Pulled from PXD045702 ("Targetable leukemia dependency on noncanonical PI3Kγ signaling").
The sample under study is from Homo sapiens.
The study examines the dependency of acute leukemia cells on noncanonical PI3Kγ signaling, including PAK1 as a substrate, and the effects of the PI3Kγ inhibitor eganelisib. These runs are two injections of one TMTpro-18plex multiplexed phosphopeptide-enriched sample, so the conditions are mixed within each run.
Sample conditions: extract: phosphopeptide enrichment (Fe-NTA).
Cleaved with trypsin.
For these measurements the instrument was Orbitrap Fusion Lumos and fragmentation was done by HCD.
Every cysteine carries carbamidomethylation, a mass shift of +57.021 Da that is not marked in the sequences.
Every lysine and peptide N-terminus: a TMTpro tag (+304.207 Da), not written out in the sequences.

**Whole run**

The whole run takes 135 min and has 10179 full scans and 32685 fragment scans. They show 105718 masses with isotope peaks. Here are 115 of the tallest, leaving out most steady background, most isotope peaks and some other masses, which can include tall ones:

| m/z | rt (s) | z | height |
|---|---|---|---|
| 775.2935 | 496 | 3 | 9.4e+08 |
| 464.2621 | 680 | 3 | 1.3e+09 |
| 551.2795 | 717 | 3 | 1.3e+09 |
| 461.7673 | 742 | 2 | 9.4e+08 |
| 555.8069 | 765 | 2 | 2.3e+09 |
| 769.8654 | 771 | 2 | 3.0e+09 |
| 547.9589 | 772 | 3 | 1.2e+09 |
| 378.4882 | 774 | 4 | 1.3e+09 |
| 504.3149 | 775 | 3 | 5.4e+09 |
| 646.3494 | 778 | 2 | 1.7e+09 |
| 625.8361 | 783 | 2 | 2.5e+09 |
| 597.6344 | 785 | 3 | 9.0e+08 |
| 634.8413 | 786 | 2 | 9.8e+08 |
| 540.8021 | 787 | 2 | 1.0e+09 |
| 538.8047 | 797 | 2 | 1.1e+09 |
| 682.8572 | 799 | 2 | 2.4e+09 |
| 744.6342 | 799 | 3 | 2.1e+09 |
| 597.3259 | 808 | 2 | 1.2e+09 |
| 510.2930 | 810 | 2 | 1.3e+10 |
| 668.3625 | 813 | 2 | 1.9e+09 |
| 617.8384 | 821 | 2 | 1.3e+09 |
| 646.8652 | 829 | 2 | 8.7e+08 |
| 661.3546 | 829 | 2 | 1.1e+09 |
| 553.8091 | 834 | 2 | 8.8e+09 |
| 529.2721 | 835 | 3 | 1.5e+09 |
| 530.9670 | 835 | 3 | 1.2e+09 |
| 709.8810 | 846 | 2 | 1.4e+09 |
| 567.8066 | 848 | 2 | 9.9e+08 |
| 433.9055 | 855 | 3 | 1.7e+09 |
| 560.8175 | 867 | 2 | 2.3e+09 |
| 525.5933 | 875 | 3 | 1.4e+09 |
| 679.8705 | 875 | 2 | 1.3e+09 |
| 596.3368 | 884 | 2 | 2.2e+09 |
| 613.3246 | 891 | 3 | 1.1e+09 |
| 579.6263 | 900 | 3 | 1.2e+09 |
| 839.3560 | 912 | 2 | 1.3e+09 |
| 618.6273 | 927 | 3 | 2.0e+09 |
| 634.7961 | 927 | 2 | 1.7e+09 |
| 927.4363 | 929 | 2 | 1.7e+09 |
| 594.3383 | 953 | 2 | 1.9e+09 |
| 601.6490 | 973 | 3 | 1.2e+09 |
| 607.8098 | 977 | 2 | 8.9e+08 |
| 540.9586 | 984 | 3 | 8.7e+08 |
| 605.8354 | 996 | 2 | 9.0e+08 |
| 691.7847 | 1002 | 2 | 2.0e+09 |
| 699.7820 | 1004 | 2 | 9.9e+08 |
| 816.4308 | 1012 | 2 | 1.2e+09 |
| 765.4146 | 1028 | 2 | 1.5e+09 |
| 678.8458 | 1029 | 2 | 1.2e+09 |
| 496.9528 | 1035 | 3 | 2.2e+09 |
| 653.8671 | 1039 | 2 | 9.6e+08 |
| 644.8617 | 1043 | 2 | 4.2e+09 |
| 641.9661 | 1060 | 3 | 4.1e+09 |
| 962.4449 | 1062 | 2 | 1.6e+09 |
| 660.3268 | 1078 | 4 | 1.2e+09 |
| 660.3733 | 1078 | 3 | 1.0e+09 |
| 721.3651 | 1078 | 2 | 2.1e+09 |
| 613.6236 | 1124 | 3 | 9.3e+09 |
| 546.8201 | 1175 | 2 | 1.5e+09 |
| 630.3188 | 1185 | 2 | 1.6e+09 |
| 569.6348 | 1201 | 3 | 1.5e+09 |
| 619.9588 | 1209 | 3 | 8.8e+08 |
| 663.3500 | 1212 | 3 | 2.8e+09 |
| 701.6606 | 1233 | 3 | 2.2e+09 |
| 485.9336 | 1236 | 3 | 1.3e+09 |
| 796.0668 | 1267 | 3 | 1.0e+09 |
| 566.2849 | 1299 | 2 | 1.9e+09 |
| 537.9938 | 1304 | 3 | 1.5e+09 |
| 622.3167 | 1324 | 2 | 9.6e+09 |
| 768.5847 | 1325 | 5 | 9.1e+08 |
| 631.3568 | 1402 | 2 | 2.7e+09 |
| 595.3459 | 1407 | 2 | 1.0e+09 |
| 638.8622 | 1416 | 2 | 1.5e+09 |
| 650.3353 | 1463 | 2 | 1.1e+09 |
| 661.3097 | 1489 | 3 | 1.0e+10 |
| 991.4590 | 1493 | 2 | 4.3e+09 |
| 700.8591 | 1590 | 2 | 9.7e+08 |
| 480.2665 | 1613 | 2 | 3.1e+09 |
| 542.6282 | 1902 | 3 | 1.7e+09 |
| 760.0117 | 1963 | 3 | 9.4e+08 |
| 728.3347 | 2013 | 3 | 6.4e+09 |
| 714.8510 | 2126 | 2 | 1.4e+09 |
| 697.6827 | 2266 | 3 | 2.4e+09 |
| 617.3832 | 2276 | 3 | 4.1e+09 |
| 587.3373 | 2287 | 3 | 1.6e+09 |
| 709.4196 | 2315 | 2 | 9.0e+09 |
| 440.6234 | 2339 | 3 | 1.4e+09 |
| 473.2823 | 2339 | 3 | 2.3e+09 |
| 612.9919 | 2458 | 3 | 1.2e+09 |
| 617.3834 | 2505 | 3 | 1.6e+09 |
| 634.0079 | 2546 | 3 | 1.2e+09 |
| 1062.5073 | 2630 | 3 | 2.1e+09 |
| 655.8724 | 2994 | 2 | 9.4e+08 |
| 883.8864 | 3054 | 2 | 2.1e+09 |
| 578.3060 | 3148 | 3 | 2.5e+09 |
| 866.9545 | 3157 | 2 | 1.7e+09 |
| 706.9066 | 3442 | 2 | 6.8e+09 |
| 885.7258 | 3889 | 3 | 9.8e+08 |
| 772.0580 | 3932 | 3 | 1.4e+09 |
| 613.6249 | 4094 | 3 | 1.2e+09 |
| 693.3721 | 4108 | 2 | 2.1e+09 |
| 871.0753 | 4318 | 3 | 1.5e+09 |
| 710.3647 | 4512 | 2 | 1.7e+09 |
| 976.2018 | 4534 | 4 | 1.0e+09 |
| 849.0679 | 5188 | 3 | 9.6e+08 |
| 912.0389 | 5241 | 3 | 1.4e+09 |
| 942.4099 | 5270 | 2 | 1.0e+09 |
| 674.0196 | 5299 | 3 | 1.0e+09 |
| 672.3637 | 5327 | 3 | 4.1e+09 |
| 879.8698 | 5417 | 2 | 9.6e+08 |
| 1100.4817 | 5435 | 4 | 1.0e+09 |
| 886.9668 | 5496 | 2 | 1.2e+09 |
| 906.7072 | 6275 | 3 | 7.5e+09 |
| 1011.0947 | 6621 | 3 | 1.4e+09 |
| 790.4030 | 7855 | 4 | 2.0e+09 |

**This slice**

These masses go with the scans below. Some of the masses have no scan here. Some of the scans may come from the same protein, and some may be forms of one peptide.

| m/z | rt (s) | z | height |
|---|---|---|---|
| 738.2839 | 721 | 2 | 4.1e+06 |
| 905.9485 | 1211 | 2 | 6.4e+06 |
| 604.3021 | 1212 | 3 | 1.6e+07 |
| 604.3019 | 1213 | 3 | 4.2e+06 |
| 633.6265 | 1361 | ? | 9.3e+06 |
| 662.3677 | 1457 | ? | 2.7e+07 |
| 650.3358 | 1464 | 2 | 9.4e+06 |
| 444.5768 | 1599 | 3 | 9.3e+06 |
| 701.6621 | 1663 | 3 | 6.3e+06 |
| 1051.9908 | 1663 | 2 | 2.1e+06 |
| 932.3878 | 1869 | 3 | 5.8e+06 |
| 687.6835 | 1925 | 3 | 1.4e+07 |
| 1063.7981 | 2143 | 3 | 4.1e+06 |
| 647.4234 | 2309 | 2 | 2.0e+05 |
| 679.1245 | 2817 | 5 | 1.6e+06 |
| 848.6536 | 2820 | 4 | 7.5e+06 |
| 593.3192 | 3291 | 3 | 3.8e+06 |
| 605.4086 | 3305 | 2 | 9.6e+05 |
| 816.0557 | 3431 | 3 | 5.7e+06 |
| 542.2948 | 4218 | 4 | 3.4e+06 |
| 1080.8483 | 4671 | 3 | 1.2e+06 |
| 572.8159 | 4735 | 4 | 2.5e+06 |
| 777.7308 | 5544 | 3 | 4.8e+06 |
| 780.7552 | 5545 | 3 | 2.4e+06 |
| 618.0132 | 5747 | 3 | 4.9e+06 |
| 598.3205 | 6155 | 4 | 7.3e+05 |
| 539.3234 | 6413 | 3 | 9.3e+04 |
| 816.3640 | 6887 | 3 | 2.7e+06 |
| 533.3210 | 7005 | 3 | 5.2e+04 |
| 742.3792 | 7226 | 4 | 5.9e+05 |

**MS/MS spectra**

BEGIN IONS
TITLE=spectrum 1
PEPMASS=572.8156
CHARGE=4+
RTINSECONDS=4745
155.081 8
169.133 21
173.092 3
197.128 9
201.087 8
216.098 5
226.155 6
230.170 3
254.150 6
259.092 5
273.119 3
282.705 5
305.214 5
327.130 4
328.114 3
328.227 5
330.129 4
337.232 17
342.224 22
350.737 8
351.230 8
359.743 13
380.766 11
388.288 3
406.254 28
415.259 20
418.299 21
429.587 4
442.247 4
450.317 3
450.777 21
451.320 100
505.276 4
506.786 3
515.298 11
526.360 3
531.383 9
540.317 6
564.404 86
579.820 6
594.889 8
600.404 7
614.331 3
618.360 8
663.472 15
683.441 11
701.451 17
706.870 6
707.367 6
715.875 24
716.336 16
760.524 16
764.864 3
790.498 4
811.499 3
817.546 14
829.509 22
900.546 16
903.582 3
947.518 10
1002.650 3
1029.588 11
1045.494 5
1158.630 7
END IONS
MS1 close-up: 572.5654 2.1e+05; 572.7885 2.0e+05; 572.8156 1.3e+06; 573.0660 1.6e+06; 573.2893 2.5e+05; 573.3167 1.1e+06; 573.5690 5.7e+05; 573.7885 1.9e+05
Fragment matches:
- 155.081: int GP
- 169.133: int PV-CO
- 173.092: int AE-CO
- 197.128: int PV
- 201.087: int AE
- 216.098: int SQ
- 254.150: int GPV
- 259.092: int EE
- 273.119: int SQG
- 282.705: y2^2
- 305.214: intact tag
- 330.129: int AEE
- 380.766: y4^2
- 418.299: b1
- 451.320: y1
- 531.383: b2
- 564.404: y2
- 600.404: b3-H3PO4
- 663.472: y3
- 701.451: b4-H3PO4
- 760.524: y4
- 817.546: y5
- 829.509: b5-H3PO4
- 900.546: b6-H3PO4
- 1029.588: b7-H3PO4
- 1158.630: b8-H3PO4
Interpretation: LLS(ph)TQAEESQGPVLK
P(correct): 0.85
Alternative assignments: LLST(ph)QAEESQGPVLK (confidence 0.10)
Too few site-determining ions to place the modification firmly.
Protein: Pro-interleukin-16 (IL16, Q14005)

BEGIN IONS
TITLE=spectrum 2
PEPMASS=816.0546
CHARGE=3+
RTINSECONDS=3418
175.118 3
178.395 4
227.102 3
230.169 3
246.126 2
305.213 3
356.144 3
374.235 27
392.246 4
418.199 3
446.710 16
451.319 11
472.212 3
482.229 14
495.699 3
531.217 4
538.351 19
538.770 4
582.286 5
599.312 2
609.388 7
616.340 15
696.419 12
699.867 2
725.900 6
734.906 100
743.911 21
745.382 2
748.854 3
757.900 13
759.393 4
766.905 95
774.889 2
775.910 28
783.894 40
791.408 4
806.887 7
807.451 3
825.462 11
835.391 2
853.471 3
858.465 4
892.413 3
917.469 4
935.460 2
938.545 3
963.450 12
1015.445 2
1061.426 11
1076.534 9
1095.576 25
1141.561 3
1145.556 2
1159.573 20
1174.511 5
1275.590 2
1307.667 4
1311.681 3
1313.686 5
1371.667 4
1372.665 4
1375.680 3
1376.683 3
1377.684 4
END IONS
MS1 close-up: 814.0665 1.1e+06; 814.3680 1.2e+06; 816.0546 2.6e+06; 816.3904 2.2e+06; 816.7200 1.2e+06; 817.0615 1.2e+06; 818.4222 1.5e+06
Fragment matches:
- 305.213: intact tag
- 451.319: y1
- 472.212: b1
- 538.351: y2
- 609.388: y3
- 696.419: y4
- 807.451: y5-H2O
- 825.462: y5
- 835.391: b5-H3PO4
- 892.413: b6-H3PO4
- 938.545: y6
- 963.450: b7-H3PO4
- 1061.426: b7
- 1076.534: b8-H3PO4
- 1174.511: b8
Interpretation: S(ph)VSCDGALSSCIESASK
P(correct): 0.80
Alternative assignments: SVS(ph)CDGALSSCIESASK (confidence 0.15)
Too few site-determining ions to place the modification firmly.
Protein: Rho GTPase-activating protein 11A (ARHGAP11A, Q6P4F7)

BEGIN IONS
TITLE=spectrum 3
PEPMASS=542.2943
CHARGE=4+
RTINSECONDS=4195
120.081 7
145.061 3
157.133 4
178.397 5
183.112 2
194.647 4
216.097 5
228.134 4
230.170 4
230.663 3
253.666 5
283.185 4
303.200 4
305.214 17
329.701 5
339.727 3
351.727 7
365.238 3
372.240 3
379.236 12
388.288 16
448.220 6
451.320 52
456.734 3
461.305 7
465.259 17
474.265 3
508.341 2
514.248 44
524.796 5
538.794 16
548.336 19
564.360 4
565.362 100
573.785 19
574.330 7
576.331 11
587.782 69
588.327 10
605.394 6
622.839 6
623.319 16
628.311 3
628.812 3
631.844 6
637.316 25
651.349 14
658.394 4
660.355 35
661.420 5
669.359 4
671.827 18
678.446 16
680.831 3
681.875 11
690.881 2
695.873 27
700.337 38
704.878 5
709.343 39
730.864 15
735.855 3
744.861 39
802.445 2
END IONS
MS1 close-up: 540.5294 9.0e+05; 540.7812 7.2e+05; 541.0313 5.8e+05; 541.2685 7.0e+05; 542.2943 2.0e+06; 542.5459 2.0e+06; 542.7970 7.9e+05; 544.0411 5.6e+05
Fragment matches:
- 120.081: immonium F
- 145.061: int SG
- 216.097: int SGA
- 228.134: int LN
- 283.185: y2^2
- 305.214: intact tag
- 329.701: b3-H3PO4^2
- 339.727: y3^2
- 379.236: b4-H3PO4^2
- 448.220: b5-NH3^2
- 451.320: y1
- 456.734: b5^2
- 465.259: b6-H3PO4^2
- 514.248: b6^2
- 538.794: b7-H3PO4^2
- 548.336: y2-NH3
- 565.362: y2
- 587.782: b7^2
- 588.327: b8-H3PO4^2
- 628.311: b8-H2O^2
- 628.812: b8-H2O^2 isotope
- 631.844: b9-H3PO4^2
- 637.316: b8^2
- 658.394: b3-H3PO4
- 660.355: b10-H3PO4^2
- 661.420: y3-NH3
- 671.827: b9-H2O^2
- 678.446: y3
- 680.831: b9^2
- 695.873: b11-H3PO4^2
- 700.337: b10-H2O^2
- 709.343: b10^2
- 735.855: b11-H2O^2
- 744.861: b11^2
Interpretation: RQS(ph)VGDFVSGALNK
P(correct): 0.99
Protein: Rho GTPase-activating protein 11A (ARHGAP11A, Q6P4F7)

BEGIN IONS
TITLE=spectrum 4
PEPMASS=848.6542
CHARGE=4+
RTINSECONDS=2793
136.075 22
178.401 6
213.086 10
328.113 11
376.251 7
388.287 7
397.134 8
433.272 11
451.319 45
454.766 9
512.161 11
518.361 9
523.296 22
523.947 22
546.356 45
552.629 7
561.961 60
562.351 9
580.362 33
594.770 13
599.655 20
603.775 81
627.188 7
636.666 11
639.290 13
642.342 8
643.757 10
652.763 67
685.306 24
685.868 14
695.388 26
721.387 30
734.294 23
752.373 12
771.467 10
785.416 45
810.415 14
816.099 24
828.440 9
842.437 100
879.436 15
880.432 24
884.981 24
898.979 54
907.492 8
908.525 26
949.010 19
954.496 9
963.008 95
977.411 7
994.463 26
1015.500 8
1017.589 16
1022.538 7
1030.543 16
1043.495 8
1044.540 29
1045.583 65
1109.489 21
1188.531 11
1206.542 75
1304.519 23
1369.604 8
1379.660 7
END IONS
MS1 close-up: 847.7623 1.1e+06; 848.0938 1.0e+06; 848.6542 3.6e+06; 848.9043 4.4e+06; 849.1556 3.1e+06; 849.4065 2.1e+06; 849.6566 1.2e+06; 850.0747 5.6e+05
Fragment matches:
- 136.075: immonium Y
- 213.086: int PD
- 328.113: int PDD
- 376.251: b1
- 433.272: b2
- 451.319: y1
- 454.766: b6^2
- 518.361: a3
- 523.296: b7^2
- 523.947: b12^3
- 546.356: b3
- 561.961: b13^3
- 562.351: y2-H2O
- 580.362: y2
- 599.655: b14^3
- 603.775: y8-H3PO4^2
- 639.290: int PPMAQN
- 642.342: b15^3
- 643.757: y8-H2O^2
- 652.763: y8^2
- 685.306: y9-H3PO4^2
- 685.868: b10^2
- 695.388: y3
- 721.387: b11^2
- 734.294: y9^2
- 771.467: b5
- 785.416: b12^2
- 810.415: y4
- 842.437: b13^2
- 879.436: y5-H3PO4
- 898.979: b14^2
- 908.525: b6
- 954.496: b15-NH3^2
- 963.008: b15^2
- 977.411: y5
- 994.463: y6-H3PO4
- 1017.589: a7
- 1044.540: b16^2
- 1045.583: b7
- 1109.489: y7-H3PO4
- 1206.542: y8-H3PO4
- 1304.519: y8
- 1369.604: y9-H3PO4
Interpretation: AGIPQHHPPMAQNLQYPDDS(ph)DDEK
P(correct): 0.99
Protein: Nectin-1 (NECTIN1, Q15223)

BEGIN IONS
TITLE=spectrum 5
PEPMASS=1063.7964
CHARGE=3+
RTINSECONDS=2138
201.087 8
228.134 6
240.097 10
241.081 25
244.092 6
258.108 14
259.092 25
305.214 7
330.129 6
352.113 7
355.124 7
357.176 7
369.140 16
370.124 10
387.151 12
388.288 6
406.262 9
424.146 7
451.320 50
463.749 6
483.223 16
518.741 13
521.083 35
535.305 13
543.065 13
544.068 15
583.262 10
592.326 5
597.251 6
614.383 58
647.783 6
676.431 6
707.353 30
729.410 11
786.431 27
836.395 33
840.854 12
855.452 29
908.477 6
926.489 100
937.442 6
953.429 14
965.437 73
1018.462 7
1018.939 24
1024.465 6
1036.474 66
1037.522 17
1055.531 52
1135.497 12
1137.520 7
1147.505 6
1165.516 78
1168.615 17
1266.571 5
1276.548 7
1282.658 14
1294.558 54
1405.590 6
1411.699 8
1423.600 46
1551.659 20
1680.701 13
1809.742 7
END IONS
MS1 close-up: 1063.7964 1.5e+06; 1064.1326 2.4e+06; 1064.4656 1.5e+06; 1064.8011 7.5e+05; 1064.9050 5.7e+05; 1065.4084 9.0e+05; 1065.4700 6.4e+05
Fragment matches:
- 201.087: int EA
- 228.134: int NL
- 240.097: int EQ-H2O
- 241.081: int EE-H2O
- 244.092: int EN
- 258.108: int EQ
- 259.092: int EE
- 305.214: intact tag
- 330.129: int EEA
- 357.176: int ENL
- 369.140: int EEQ-H2O
- 387.151: int EEQ
- 406.262: b1
- 451.320: y1
- 463.749: y6-H3PO4^2
- 535.305: b2
- 592.326: b3
- 614.383: y2
- 707.353: b4
- 729.410: y3
- 786.431: y4
- 836.395: b5
- 855.452: y5-H3PO4
- 926.489: y6-H3PO4
- 937.442: a6
- 953.429: y5
- 965.437: b6
- 1018.462: b7-H2O
- 1024.465: y6
- 1036.474: b7
- 1055.531: y7-H3PO4
- 1135.497: y7-H2O
- 1137.520: a8
- 1147.505: b8-H2O
- 1165.516: b8
- 1168.615: y8-H3PO4
- 1266.571: a9
- 1276.548: b9-H2O
- 1282.658: y9-H3PO4
- 1294.558: b9
- 1405.590: b10-H2O
- 1411.699: y10-H3PO4
- 1423.600: b10
- 1551.659: b11
- 1680.701: b12
- 1809.742: b13
Interpretation: TEGDEEAEEEQEENLEAS(ph)GDYK
P(correct): 0.99
Protein: X-ray repair cross-complementing protein 6 (XRCC6, P12956)

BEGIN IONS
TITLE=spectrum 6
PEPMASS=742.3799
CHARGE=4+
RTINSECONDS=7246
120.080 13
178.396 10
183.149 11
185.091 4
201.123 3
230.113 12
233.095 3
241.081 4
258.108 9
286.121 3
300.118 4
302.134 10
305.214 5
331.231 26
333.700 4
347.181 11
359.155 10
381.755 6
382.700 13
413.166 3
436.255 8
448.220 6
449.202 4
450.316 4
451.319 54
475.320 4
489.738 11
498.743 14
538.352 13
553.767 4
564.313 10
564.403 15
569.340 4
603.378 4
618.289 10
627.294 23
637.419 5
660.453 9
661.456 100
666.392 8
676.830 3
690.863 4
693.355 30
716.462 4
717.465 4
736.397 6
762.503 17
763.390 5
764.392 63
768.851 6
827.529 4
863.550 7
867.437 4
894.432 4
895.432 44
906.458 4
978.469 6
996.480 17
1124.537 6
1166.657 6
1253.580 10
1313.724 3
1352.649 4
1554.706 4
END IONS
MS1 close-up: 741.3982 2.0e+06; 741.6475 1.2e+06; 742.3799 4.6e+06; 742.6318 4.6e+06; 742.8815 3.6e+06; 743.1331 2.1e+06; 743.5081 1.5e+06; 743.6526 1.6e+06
Fragment matches:
- 120.080: immonium F
- 230.113: int TQ
- 233.095: int MT
- 258.108: int QE
- 302.134: int VSD
- 305.214: intact tag
- 331.231: y3^2
- 359.155: int TQE
- 381.755: y4^2
- 436.255: b1
- 449.202: int SDVF
- 451.319: y1
- 564.313: b2
- 564.403: y2
- 661.456: y3
- 693.355: b3
- 736.397: a4
- 762.503: y4
- 764.392: b4
- 863.550: y5
- 867.437: a5
- 895.432: b5
- 978.469: b6-H2O
- 996.480: b6
- 1124.537: b7
- 1166.657: y8
- 1253.580: b8
- 1313.724: y9
- 1352.649: b9
- 1554.706: b11
Interpretation: MQEAMTQEVSDVFSDTTTPIK
P(correct): 0.99
Protein: Vinculin (VCL, P18206)

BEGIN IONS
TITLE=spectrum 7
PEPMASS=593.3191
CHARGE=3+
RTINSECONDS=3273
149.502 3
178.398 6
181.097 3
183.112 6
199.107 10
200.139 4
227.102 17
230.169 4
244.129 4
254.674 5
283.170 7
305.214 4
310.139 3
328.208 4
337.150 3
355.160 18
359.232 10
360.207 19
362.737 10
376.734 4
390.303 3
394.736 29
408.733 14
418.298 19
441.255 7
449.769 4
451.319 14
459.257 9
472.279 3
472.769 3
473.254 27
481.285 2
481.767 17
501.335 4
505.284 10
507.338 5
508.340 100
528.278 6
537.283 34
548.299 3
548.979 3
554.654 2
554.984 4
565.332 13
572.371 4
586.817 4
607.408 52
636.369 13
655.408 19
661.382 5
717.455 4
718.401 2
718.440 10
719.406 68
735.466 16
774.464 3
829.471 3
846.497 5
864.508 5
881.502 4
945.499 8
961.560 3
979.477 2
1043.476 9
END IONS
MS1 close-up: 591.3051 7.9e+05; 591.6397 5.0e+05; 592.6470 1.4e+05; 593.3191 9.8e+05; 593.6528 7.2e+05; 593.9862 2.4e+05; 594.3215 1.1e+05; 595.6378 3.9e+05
Fragment matches:
- 199.107: int PE-CO
- 227.102: int PE
- 254.674: y2^2
- 305.214: intact tag
- 337.150: int PEQ-H2O
- 355.160: int PEQ
- 390.303: a1
- 418.298: b1
- 451.319: y1
- 472.279: y6-H2O^2
- 472.769: y6-NH3^2
- 481.285: y6^2
- 501.335: b2-CH4SO
- 508.340: y2
- 565.332: b2
- 572.371: b3-CH4SO
- 607.408: y3
- 636.369: b3
- 717.455: y4-H2O
- 718.440: y4-NH3
- 719.406: b4-H3PO4
- 735.466: y4
- 846.497: y5-H2O
- 864.508: y5
- 945.499: b6-H3PO4
- 961.560: y6
- 979.477: b6-CH4SO
- 1043.476: b6
Interpretation: IM(ox)AT(ph)PEQVGK
P(correct): 0.99
Protein: X-ray repair cross-complementing protein 6 (XRCC6, P12956)

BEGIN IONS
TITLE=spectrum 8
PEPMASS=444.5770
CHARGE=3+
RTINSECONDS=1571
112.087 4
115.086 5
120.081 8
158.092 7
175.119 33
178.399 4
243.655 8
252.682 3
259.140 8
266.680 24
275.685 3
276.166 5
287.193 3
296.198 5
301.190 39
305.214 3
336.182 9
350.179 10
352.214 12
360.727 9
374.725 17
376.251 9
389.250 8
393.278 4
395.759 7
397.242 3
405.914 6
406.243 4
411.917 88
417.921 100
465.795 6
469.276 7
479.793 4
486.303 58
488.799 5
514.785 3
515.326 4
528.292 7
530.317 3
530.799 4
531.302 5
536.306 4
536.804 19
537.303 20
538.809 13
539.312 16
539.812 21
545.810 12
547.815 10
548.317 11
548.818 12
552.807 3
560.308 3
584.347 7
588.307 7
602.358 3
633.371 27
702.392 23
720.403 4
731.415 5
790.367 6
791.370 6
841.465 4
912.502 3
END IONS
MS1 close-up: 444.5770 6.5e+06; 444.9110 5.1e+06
Fragment matches:
- 112.087: immonium R-NH3
- 120.081: immonium F
- 158.092: y1-NH3
- 175.119: y1
- 243.655: y4^2
- 259.140: y2-NH3
- 266.680: b2^2
- 276.166: y2
- 301.190: b3-H3PO4^2
- 305.214: intact tag
- 350.179: b3^2
- 374.725: b4-H3PO4^2
- 376.251: b1
- 389.250: y3
- 411.917: parent-H3PO4^3
- 469.276: y4-NH3
- 479.793: b6-H3PO4^2
- 486.303: y4
- 515.326: b2-NH3
- 530.317: b7-H3PO4^2
- 633.371: y5
- 702.392: y6-H3PO4
Interpretation: ARS(ph)FPLTR
P(correct): 0.99
Protein: Pro-interleukin-16 (IL16, Q14005)

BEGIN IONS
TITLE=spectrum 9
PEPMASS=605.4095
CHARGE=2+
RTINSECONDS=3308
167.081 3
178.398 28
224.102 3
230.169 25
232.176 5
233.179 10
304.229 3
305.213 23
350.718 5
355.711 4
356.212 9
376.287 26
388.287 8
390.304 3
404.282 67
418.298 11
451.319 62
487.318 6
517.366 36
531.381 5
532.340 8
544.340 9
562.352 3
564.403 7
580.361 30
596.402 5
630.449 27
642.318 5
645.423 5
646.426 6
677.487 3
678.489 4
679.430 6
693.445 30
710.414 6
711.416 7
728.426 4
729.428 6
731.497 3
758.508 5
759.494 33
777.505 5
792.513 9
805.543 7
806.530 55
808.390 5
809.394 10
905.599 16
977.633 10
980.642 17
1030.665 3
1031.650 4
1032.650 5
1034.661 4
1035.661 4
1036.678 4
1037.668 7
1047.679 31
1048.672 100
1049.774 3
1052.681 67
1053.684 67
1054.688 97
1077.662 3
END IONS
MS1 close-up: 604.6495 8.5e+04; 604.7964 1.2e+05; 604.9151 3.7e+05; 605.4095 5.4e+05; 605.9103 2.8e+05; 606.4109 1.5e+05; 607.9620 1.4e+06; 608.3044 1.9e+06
Fragment matches: nothing assigned
Interpretation: none found

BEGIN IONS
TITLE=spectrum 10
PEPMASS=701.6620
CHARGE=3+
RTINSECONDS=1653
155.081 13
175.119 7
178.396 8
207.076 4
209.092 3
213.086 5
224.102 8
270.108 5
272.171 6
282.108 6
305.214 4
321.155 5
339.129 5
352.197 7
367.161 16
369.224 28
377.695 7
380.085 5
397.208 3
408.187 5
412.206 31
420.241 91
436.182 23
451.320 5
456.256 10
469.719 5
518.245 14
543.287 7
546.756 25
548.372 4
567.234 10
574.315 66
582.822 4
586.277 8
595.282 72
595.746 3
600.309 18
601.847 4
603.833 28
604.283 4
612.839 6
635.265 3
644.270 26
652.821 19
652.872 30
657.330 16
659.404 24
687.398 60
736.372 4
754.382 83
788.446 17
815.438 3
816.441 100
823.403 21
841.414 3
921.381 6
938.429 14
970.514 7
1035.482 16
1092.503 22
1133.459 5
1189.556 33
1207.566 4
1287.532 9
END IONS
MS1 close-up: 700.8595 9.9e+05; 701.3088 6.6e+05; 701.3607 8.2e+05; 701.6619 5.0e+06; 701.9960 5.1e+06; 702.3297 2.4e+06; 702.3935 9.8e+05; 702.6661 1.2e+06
Fragment matches:
- 155.081: int PG
- 175.119: y1
- 213.086: int PD
- 270.108: int GPD
- 272.171: y2
- 305.214: intact tag
- 352.197: y3-NH3
- 367.161: int PGPD
- 369.224: y3
- 377.695: y8^2
- 380.085: int PDS(ph)
- 397.208: int PGLE
- 412.206: y9-H3PO4^2
- 420.241: b1
- 456.256: y4
- 469.719: y10-H3PO4^2
- 518.245: y11-H3PO4^2
- 543.287: y5
- 546.756: y12-H3PO4^2
- 567.234: y11^2
- 574.315: b3
- 595.282: y13-H3PO4^2
- 595.746: y12^2
- 600.309: y6
- 635.265: y13-H2O^2
- 644.270: y13^2
- 657.330: y7
- 659.404: a4
- 687.398: b4
- 736.372: y8-H2O
- 754.382: y8
- 788.446: a5
- 816.441: b5
- 823.403: y9-H3PO4
- 921.381: y9
- 938.429: y10-H3PO4
- 970.514: b7
- 1035.482: y11-H3PO4
- 1092.503: y12-H3PO4
- 1133.459: y11
- 1189.556: y13-H3PO4
- 1287.532: y13
Interpretation: DPGLEPGPDS(ph)PGGSSPPR
P(correct): 0.99
Protein: Piezo-type mechanosensitive ion channel component 1 (PIEZO1, Q92508)

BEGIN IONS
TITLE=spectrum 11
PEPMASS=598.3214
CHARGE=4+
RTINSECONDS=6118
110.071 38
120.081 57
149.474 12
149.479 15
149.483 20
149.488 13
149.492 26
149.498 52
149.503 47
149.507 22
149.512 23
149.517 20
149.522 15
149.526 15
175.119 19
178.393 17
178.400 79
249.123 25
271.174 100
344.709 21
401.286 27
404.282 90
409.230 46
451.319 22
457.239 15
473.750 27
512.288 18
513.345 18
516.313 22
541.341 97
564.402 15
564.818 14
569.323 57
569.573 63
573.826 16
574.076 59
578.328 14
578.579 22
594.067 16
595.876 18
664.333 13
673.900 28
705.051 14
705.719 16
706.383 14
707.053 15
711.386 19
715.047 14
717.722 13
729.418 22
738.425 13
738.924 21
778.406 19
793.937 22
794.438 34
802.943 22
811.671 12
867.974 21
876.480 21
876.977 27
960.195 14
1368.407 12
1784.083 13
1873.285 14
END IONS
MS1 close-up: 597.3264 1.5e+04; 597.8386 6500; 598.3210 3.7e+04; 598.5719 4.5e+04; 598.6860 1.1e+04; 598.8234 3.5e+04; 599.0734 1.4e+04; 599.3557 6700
Fragment matches:
- 110.071: immonium H
- 120.081: immonium F
- 175.119: y1
- 271.174: b2^2
- 344.709: b3^2
- 401.286: y3
- 404.282: b1
- 409.230: b4^2
- 473.750: b5^2
- 513.345: a2
- 516.313: y4
- 541.341: b2
- 573.826: parent-H3PO4^4
- 594.067: parent-NH3^4
- 595.876: y7^2
- 673.900: y9-H3PO4^2
- 738.425: y10-H3PO4^2
- 738.924: y10-H3PO4^2 isotope
- 778.406: y10-H2O^2
- 802.943: y11-H3PO4^2
- 876.480: y12-H3PO4^2
- 876.977: y12-H3PO4^2 isotope
Interpretation: VHFEESS(ph)KLEDLLR
P(correct): 0.60
Alternative assignments: VHFEES(ph)SKLEDLLR (confidence 0.35)
Too few site-determining ions to place the modification firmly.
Protein: X-ray repair cross-complementing protein 6 (XRCC6, P12956)

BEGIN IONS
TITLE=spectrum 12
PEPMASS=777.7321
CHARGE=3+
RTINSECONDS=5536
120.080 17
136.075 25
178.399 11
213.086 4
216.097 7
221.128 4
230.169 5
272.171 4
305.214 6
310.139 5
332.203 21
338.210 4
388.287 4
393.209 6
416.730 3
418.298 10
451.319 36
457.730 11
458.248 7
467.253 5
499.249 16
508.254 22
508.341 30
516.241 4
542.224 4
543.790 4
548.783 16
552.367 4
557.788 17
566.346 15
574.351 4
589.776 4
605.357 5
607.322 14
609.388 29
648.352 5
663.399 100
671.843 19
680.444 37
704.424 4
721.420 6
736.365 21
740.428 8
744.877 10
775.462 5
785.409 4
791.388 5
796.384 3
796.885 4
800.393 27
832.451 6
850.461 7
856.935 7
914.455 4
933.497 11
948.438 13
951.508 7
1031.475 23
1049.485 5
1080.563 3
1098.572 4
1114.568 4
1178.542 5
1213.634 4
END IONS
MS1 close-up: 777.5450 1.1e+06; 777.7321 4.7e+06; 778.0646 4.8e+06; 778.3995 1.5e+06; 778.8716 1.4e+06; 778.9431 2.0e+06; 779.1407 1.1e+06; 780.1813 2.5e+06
Fragment matches:
- 120.080: immonium F
- 305.214: intact tag
- 332.203: y3^2
- 418.298: b1
- 451.319: y1
- 566.346: y2
- 574.351: b3-H3PO4
- 663.399: y3
- 721.420: b4-H3PO4
- 850.461: b5-H3PO4
- 948.438: b5
- 951.508: b6-H3PO4
- 1031.475: b6-H2O
- 1049.485: b6
- 1098.572: b7-H3PO4
- 1178.542: b7-H2O
Interpretation: ISS(ph)FETFGSSQLPDK
P(correct): 0.60
Alternative assignments: IS(ph)SFETFGSSQLPDK (confidence 0.40)
Too few site-determining ions to place the modification firmly.
Protein: Pro-interleukin-16 (IL16, Q14005)

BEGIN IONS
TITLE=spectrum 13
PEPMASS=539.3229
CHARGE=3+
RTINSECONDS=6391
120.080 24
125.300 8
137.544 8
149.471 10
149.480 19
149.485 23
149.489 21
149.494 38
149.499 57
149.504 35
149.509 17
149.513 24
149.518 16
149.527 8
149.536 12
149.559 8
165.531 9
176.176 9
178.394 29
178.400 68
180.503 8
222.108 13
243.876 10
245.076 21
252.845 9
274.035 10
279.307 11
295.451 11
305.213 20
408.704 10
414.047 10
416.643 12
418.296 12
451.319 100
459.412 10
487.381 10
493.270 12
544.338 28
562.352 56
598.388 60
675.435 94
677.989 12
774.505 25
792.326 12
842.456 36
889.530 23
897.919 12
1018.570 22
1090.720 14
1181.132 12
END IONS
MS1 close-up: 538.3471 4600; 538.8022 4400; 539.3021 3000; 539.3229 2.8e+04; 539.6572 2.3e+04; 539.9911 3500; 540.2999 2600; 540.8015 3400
Fragment matches:
- 120.080: immonium F
- 245.076: int DE
- 305.213: intact tag
- 418.296: b1
- 451.319: y1
- 544.338: b3-H2O
- 562.352: b3
- 598.388: y2
- 675.435: b4
- 774.505: b5
- 842.456: y4
- 889.530: b6
- 1018.570: b7
Interpretation: LGSLVDEFK
P(correct): 0.99
Protein: X-ray repair cross-complementing protein 6 (XRCC6, P12956)

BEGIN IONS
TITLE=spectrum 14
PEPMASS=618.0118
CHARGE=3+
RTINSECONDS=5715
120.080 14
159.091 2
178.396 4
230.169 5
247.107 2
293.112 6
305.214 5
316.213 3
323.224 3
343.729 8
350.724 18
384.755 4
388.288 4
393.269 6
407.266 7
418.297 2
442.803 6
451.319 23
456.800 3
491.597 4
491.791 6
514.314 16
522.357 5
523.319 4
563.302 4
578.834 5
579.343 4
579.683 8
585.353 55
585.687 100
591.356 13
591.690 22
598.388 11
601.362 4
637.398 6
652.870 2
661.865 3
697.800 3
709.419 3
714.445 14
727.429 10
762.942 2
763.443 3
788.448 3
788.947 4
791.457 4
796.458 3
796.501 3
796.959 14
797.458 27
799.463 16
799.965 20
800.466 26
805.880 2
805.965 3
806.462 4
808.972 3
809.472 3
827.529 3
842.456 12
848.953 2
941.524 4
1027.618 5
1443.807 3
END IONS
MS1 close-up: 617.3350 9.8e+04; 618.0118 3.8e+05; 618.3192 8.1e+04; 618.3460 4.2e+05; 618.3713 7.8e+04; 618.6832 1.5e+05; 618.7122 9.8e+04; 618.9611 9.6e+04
Against scan 13, this peptide measures about 236.07 Da heavier. Recurring here: that scan's y1, y2 and y4.
Fragment matches:
- 120.080: immonium F
- 305.214: intact tag
- 316.213: b3^2
- 350.724: b4-H3PO4^2
- 407.266: b5-H3PO4^2
- 451.319: y1
- 456.800: b6-H3PO4^2
- 514.314: b7-H3PO4^2
- 563.302: b7^2
- 578.834: b8-H3PO4^2
- 585.353: parent-H3PO4^3
- 585.687: parent-H3PO4^3 isotope
- 598.388: y2
- 709.419: y3-H2O
- 727.429: y3
- 842.456: y4
- 941.524: y5
- 1027.618: b7-H3PO4
Interpretation: RLGS(ph)LVDEFK
P(correct): 0.99
Protein: X-ray repair cross-complementing protein 6 (XRCC6, P12956)

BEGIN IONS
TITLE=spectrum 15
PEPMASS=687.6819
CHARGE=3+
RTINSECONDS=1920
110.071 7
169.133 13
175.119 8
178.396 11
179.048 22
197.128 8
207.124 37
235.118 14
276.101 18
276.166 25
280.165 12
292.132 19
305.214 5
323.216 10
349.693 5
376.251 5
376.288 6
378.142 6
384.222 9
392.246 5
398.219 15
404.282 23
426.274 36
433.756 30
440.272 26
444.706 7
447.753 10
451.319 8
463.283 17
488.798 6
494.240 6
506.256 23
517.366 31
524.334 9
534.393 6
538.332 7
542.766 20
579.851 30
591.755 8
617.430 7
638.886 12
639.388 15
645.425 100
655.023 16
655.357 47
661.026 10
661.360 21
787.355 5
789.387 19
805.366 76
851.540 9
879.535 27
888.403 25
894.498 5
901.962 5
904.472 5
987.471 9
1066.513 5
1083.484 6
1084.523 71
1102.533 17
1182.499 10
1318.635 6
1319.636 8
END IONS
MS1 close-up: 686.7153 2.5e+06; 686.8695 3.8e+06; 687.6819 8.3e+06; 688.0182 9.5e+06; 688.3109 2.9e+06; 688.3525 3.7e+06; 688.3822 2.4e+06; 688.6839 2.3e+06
Fragment matches:
- 110.071: immonium H
- 169.133: int PV-CO
- 175.119: y1
- 197.128: int PV
- 207.124: int PH-CO
- 235.118: int PH
- 276.166: y2
- 305.214: intact tag
- 376.288: a1
- 378.142: int PVT(ph)
- 404.282: b1
- 440.272: b5^2
- 444.706: y8-H3PO4^2
- 488.798: b6^2
- 494.240: y9-H3PO4^2
- 506.256: y4
- 517.366: b2
- 538.332: b7^2
- 542.766: y10-H3PO4^2
- 579.851: b8-H3PO4^2
- 591.755: y10^2
- 617.430: a3
- 645.425: b3
- 655.023: parent-H3PO4^3
- 787.355: y7-H2O
- 805.366: y7
- 851.540: a5
- 879.535: b5
- 888.403: y8-H3PO4
- 987.471: y9-H3PO4
- 1084.523: y10-H3PO4
- 1182.499: y10
- 1318.635: y12-H3PO4
- 1319.636: y12-H3PO4 isotope
Interpretation: VLQPHPVT(ph)PSDTETR
P(correct): 0.99
Protein: Gem-associated protein 4 (GEMIN4, P57678)

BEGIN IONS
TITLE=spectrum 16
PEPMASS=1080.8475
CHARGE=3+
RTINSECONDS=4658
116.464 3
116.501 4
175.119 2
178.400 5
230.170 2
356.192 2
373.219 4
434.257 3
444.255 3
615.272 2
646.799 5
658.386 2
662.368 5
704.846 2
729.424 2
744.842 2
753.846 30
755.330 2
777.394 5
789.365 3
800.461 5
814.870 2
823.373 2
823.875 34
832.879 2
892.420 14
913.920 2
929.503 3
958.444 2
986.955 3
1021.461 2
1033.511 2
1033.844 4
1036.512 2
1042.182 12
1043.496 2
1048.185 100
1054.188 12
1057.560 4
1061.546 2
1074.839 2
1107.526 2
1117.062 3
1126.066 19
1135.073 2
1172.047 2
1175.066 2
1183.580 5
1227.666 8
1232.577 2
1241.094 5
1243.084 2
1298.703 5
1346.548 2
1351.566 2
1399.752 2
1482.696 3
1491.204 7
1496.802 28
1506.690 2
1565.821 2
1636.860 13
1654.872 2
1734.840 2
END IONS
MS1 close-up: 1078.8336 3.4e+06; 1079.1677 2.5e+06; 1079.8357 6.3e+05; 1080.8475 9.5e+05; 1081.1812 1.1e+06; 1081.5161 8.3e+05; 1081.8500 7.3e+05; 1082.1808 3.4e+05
Fragment matches:
- 175.119: y1
- 356.192: y3-NH3
- 373.219: y3
- 434.257: b1
- 444.255: y4
- 646.799: b8^2
- 658.386: y6
- 662.368: b3
- 729.424: y7
- 744.842: b10-H2O^2
- 753.846: b10^2
- 777.394: b4
- 789.365: b11^2
- 800.461: y8
- 823.875: b12-H3PO4^2
- 892.420: b5
- 929.503: y9
- 958.444: b15-H3PO4^2
- 986.955: b16-H3PO4^2
- 1021.461: b6
- 1043.496: b17-H3PO4^2
- 1048.185: parent-H3PO4^3
- 1057.560: y10
- 1061.546: y21-H3PO4^2
- 1074.839: parent-H2O^3
- 1107.526: b18-H3PO4^2
- 1126.066: y22-H3PO4^2
- 1172.047: b19-H3PO4^2
- 1175.066: y22^2
- 1183.580: y23-H3PO4^2
- 1227.666: y12
- 1232.577: y23^2
- 1241.094: y24-H3PO4^2
- 1243.084: b21-H3PO4^2
- 1298.703: y13
- 1399.752: y14
- 1496.802: y15
- 1506.690: b10
- 1565.821: y16-H3PO4
- 1636.860: y17-H3PO4
- 1734.840: y17
Interpretation: ELDDDERDVDAS(ph)PTAGLQEAATLAPTR
P(correct): 0.99
Protein: Piezo-type mechanosensitive ion channel component 1 (PIEZO1, Q92508)

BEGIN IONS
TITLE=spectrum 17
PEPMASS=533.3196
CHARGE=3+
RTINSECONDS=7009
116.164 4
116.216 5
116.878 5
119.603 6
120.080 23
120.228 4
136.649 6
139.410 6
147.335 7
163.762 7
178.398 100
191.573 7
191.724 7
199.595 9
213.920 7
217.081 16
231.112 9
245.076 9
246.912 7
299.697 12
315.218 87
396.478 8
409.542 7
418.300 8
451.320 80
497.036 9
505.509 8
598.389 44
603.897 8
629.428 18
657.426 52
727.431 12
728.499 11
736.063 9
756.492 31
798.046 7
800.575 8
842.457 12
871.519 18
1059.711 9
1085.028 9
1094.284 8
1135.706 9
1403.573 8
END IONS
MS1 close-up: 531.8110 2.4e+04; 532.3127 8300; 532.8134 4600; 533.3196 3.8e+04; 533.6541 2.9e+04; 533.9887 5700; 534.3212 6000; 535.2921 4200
Relative to scan 13, this peptide measures about 18.01 Da lighter. The peaks in common include that scan's b1, y1, y2 and y4. Shifted by that mass: that scan's b4 to 657.426, b5 to 756.492, b6 to 871.519.
Fragment matches:
- 120.080: immonium F
- 299.697: y2^2
- 418.300: b1
- 451.320: y1
- 598.389: y2
- 629.428: a4
- 657.426: b4
- 727.431: y3
- 728.499: a5
- 756.492: b5
- 842.457: y4
- 871.519: b6
Interpretation: LGS(-h2o)LVDEFK
P(correct): 0.85
Alternative assignments: something else (confidence 0.15)
Protein: X-ray repair cross-complementing protein 6 (XRCC6, P12956)

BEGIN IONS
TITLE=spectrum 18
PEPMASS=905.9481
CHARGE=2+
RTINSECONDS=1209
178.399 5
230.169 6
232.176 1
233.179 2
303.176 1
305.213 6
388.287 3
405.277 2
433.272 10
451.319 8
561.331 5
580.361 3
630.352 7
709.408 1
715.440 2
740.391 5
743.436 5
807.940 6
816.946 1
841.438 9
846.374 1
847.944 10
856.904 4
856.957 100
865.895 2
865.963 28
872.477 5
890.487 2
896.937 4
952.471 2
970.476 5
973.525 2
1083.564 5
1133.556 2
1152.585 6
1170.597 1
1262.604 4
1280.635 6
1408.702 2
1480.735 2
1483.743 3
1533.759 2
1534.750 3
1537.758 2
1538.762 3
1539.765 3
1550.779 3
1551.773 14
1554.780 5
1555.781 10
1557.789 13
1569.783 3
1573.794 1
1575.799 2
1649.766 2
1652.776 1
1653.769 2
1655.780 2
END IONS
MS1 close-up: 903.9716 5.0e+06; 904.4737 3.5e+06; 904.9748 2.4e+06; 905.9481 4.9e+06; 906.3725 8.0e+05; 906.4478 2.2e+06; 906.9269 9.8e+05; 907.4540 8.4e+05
Fragment matches:
- 305.213: intact tag
- 405.277: a1
- 433.272: b1
- 451.319: y1
- 561.331: b2
- 580.361: y2
- 630.352: b3-H3PO4
- 740.391: y3
- 743.436: b4-H3PO4
- 841.438: y4
- 856.957: parent-H3PO4^2
- 872.477: b5-H3PO4
- 896.937: parent-H2O^2
- 952.471: y5-H2O
- 973.525: b6-H3PO4
- 1083.564: y6
- 1133.556: b7-H3PO4
- 1152.585: y7-H3PO4
- 1262.604: b8-H3PO4
- 1280.635: y8-H3PO4
Interpretation: QQS(ph)LETCEK
P(correct): 0.99
Protein: Rho GTPase-activating protein 11A (ARHGAP11A, Q6P4F7)

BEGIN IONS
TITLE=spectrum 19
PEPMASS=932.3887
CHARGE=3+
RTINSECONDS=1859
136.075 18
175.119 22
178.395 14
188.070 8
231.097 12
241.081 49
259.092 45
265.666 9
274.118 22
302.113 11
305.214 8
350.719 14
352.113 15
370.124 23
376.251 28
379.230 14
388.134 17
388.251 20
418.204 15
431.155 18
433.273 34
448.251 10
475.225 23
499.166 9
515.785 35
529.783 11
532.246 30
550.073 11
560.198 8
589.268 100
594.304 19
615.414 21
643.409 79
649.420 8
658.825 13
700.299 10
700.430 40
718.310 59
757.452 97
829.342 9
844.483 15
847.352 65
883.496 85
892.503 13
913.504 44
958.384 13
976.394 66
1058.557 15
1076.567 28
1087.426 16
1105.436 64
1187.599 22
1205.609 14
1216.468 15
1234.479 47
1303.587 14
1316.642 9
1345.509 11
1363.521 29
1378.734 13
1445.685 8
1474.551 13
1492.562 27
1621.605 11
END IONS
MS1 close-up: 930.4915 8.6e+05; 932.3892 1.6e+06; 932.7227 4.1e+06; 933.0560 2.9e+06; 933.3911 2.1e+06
Fragment matches:
- 136.075: immonium Y
- 175.119: y1
- 231.097: int EE-CO
- 241.081: int EE-H2O
- 259.092: int EE
- 305.214: intact tag
- 370.124: int EEE-H2O
- 376.251: b1
- 388.134: int EEE
- 418.204: y4
- 433.273: b2
- 475.225: y5
- 532.246: y6
- 589.268: y7
- 615.414: a4
- 643.409: b4
- 700.299: y8-H2O
- 700.430: b5
- 718.310: y8
- 757.452: b6
- 829.342: y9-H2O
- 844.483: b7
- 847.352: y9
- 913.504: b8-H3PO4
- 958.384: y10-H2O
- 976.394: y10
- 1076.567: b9-H3PO4
- 1087.426: y11-H2O
- 1105.436: y11
- 1205.609: b10-H3PO4
- 1216.468: y12-H2O
- 1234.479: y12
- 1303.587: b10
- 1345.509: y13-H2O
- 1363.521: y13
- 1474.551: y14-H2O
- 1492.562: y14
- 1621.605: y15
Interpretation: AGPLGGSS(ph)YEEEEEEEEGGGGGER
P(correct): 0.95
Alternative assignments: AGPLGGS(ph)SYEEEEEEEEGGGGGER (confidence 0.05)
Too few site-determining ions to place the modification firmly.
Protein: Nectin-1 (NECTIN1, Q15223)

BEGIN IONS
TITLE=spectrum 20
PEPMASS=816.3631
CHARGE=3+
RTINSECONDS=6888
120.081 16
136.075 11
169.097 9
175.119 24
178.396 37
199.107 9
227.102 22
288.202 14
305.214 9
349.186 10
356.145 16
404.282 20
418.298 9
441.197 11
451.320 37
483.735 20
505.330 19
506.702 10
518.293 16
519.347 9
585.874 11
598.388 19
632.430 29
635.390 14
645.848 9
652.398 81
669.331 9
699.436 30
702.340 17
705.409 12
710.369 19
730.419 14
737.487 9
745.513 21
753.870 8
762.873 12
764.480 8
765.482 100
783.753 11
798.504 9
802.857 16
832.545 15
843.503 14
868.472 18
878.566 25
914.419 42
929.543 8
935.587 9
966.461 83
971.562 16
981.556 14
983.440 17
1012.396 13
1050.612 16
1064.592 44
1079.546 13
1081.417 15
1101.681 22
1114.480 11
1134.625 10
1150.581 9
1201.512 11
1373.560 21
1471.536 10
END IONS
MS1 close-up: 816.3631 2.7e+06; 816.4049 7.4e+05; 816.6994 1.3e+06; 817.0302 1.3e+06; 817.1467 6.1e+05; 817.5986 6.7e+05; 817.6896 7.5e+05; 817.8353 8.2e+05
Fragment matches:
- 120.081: immonium F
- 175.119: y1
- 288.202: y2
- 305.214: intact tag
- 404.282: b1
- 505.330: b2
- 506.702: y8^2
- 518.293: y4
- 652.398: b3
- 702.340: y6-H3PO4
- 737.487: a4
- 765.482: b4
- 878.566: b5
- 914.419: y8-H3PO4
- 935.587: b6
- 1012.396: y8
- 1050.612: b7
- 1081.417: y9-H3PO4
- 1471.536: y13-H3PO4
Interpretation: VTFLIGDSMS(ph)PDS(ph)DTELR
P(correct): 0.95
Protein: Folliculin-interacting protein 1 (FNIP1, Q8TF40)

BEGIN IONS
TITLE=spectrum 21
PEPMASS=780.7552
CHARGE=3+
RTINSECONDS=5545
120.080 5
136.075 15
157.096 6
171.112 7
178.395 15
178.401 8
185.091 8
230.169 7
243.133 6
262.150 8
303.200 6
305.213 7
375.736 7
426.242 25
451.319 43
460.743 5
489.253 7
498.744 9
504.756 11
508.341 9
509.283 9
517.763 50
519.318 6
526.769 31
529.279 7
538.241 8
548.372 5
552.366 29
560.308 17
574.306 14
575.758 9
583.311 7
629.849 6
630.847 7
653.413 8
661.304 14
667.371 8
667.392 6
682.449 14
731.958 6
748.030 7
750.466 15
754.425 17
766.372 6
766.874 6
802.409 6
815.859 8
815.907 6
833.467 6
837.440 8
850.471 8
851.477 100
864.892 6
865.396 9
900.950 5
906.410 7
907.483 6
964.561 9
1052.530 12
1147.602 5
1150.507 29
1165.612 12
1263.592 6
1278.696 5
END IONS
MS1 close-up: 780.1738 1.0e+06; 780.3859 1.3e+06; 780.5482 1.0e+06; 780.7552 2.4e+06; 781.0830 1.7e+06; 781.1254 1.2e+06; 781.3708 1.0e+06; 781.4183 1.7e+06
Fragment matches:
- 120.080: immonium F
- 157.096: int PS-CO
- 171.112: int GL
- 185.091: int PS
- 305.213: intact tag
- 426.242: y5^2
- 451.319: y1
- 552.366: y2
- 667.371: b3
- 667.392: y3
- 754.425: y4
- 833.467: y5-H2O
- 837.440: y13^2
- 851.477: y5
- 964.561: y6
- 1052.530: b8-H3PO4
- 1150.507: b8
- 1165.612: b9-H3PO4
- 1263.592: b9
- 1278.696: b10-H3PO4
Interpretation: TFNTS(ph)TGGLLLPSDTK
P(correct): 0.45
Alternative assignments: TFNT(ph)STGGLLLPSDTK (confidence 0.30); TFNTST(ph)GGLLLPSDTK (confidence 0.10)
Too few site-determining ions to place the modification firmly.
Protein: X-ray repair cross-complementing protein 6 (XRCC6, P12956)

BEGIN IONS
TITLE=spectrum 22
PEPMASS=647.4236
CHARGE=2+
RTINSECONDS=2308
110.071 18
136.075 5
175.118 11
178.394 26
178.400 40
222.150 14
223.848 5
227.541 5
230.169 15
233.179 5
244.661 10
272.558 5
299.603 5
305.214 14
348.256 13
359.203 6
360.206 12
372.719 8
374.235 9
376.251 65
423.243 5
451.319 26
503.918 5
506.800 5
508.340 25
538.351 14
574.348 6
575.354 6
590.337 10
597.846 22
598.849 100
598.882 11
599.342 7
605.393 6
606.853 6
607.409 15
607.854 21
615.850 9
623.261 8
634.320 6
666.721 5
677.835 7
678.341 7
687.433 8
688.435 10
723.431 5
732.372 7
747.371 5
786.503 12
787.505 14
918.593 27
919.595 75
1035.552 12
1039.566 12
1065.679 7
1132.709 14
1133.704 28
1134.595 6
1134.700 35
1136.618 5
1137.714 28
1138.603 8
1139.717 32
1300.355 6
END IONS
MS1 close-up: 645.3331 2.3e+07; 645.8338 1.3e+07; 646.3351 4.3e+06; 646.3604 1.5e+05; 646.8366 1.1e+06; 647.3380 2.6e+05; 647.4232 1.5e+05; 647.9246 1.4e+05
Fragment matches:
- 305.214: intact tag
- 348.256: a1
- 376.251: b1
- 451.319: y1
- 508.340: y2
- 574.348: b3
- 607.409: y3
- 687.433: b4
- 786.503: b5
- 918.593: y6
Interpretation: APTIVGK
P(correct): 0.65
Alternative assignments: something else (confidence 0.35)
Protein: Dolichyl-diphosphooligosaccharide--protein glycosyltransferase 48 kDa subunit (DDOST, P39656), if the peptide is right

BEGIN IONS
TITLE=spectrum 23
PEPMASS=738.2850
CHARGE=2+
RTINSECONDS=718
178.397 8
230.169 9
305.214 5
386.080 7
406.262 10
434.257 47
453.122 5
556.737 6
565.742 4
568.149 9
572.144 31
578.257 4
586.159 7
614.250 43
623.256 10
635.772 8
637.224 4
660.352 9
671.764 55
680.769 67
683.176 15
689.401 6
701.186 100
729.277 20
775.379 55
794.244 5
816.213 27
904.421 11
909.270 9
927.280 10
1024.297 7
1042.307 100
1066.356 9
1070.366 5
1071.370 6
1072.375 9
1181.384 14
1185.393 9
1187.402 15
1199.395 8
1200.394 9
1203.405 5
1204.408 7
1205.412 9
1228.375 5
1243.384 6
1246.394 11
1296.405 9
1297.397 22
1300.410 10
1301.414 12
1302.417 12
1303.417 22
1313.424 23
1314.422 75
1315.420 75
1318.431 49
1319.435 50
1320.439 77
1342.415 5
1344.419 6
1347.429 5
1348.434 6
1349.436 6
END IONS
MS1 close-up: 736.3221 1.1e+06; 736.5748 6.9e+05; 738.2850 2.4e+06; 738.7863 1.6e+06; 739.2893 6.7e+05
Fragment matches:
- 305.214: intact tag
- 386.080: y3
- 406.262: a1
- 434.257: b1
- 572.144: y5
- 660.352: b3
- 683.176: y6-H2O
- 701.186: y6
- 729.277: parent-H2O^2
- 775.379: b4
- 816.213: y7
- 904.421: b5
- 1024.297: y9-H2O
- 1042.307: y9
Interpretation: EPEDEGEDDD plus a sodium ion in place of a proton (+21.982 Da), site not determined
P(correct): 0.90
Protein: Acidic leucine-rich nuclear phosphoprotein 32 family member A (ANP32A, P39687)

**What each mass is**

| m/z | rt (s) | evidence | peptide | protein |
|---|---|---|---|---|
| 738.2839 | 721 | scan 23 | EPEDEGEDDD with a sodium ion in place of a proton (+21.982 Da) (unlocalised) | ANP32A |
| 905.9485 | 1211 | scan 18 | QQS(ph)LETCEK | ARHGAP11A |
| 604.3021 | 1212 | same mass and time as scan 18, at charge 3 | QQS(ph)LETCEK | ARHGAP11A |
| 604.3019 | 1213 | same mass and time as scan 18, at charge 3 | QQS(ph)LETCEK | ARHGAP11A |
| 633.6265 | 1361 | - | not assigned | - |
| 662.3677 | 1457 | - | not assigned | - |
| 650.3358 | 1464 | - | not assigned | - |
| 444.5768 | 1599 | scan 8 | ARS(ph)FPLTR | IL16 |
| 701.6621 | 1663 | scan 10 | DPGLEPGPDS(ph)PGGSSPPR | PIEZO1 |
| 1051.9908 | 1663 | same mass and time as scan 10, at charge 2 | DPGLEPGPDS(ph)PGGSSPPR | PIEZO1 |
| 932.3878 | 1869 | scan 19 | AGPLGGSS(ph)YEEEEEEEEGGGGGER (site uncertain) | NECTIN1 |
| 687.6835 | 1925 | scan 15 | VLQPHPVT(ph)PSDTETR | GEMIN4 |
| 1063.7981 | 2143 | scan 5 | TEGDEEAEEEQEENLEAS(ph)GDYK | XRCC6 |
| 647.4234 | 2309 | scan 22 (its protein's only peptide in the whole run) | APTIVGK (uncertain) | DDOST, if the peptide is right (rests on one peptide) |
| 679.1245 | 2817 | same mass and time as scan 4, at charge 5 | AGIPQHHPPMAQNLQYPDDS(ph)DDEK | NECTIN1 |
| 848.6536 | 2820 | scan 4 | AGIPQHHPPMAQNLQYPDDS(ph)DDEK | NECTIN1 |
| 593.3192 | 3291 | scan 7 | IM(ox)AT(ph)PEQVGK | XRCC6 |
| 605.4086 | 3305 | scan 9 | not assigned | - |
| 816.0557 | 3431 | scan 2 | S(ph)VSCDGALSSCIESASK (site uncertain) | ARHGAP11A |
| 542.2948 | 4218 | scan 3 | RQS(ph)VGDFVSGALNK | ARHGAP11A |
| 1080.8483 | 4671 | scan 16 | ELDDDERDVDAS(ph)PTAGLQEAATLAPTR | PIEZO1 |
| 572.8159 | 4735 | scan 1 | LLS(ph)TQAEESQGPVLK (site uncertain) | IL16 |
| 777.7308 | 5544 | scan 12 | ISS(ph)FETFGSSQLPDK (site uncertain) | IL16 |
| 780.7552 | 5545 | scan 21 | TFNTS(ph)TGGLLLPSDTK (site uncertain) | XRCC6 |
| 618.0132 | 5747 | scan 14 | RLGS(ph)LVDEFK | XRCC6 |
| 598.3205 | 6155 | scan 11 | VHFEESS(ph)KLEDLLR (site uncertain) | XRCC6 |
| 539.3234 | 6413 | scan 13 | LGSLVDEFK | XRCC6 |
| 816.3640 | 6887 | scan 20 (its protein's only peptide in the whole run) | VTFLIGDSMS(ph)PDS(ph)DTELR | FNIP1 (rests on one peptide) |
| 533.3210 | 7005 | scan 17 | LGS(-h2o)LVDEFK | XRCC6 |
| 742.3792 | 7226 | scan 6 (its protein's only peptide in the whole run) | MQEAMTQEVSDVFSDTTTPIK | VCL (rests on one peptide) |

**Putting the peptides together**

- Scans 1, 8 and 12: 3 peptides of Pro-interleukin-16 (IL16, Q14005). These scans cover residues 843-857, 944-958 and 964-971 of its 1332 residues.
- Scans 2, 3 and 18: 3 peptides of Rho GTPase-activating protein 11A (ARHGAP11A, Q6P4F7). These scans cover residues 283-296, 785-793 and 873-889 of its 1023 residues.
- Scans 4 and 19: 2 peptides of Nectin-1 (NECTIN1, Q15223). These scans cover residues 403-426 and 428-451 of its 517 residues.
- Scans 5, 7, 11, 13, 14, 17 and 21: 6 peptides of X-ray repair cross-complementing protein 6 (XRCC6, P12956). These scans cover residues 10-31, 231-244, 302-317, 452-461 and 517-526 of its 609 residues.
- Scans 10 and 16: 2 peptides of Piezo-type mechanosensitive ion channel component 1 (PIEZO1, Q92508). These scans cover residues 154-180 and 1382-1399 of its 2521 residues.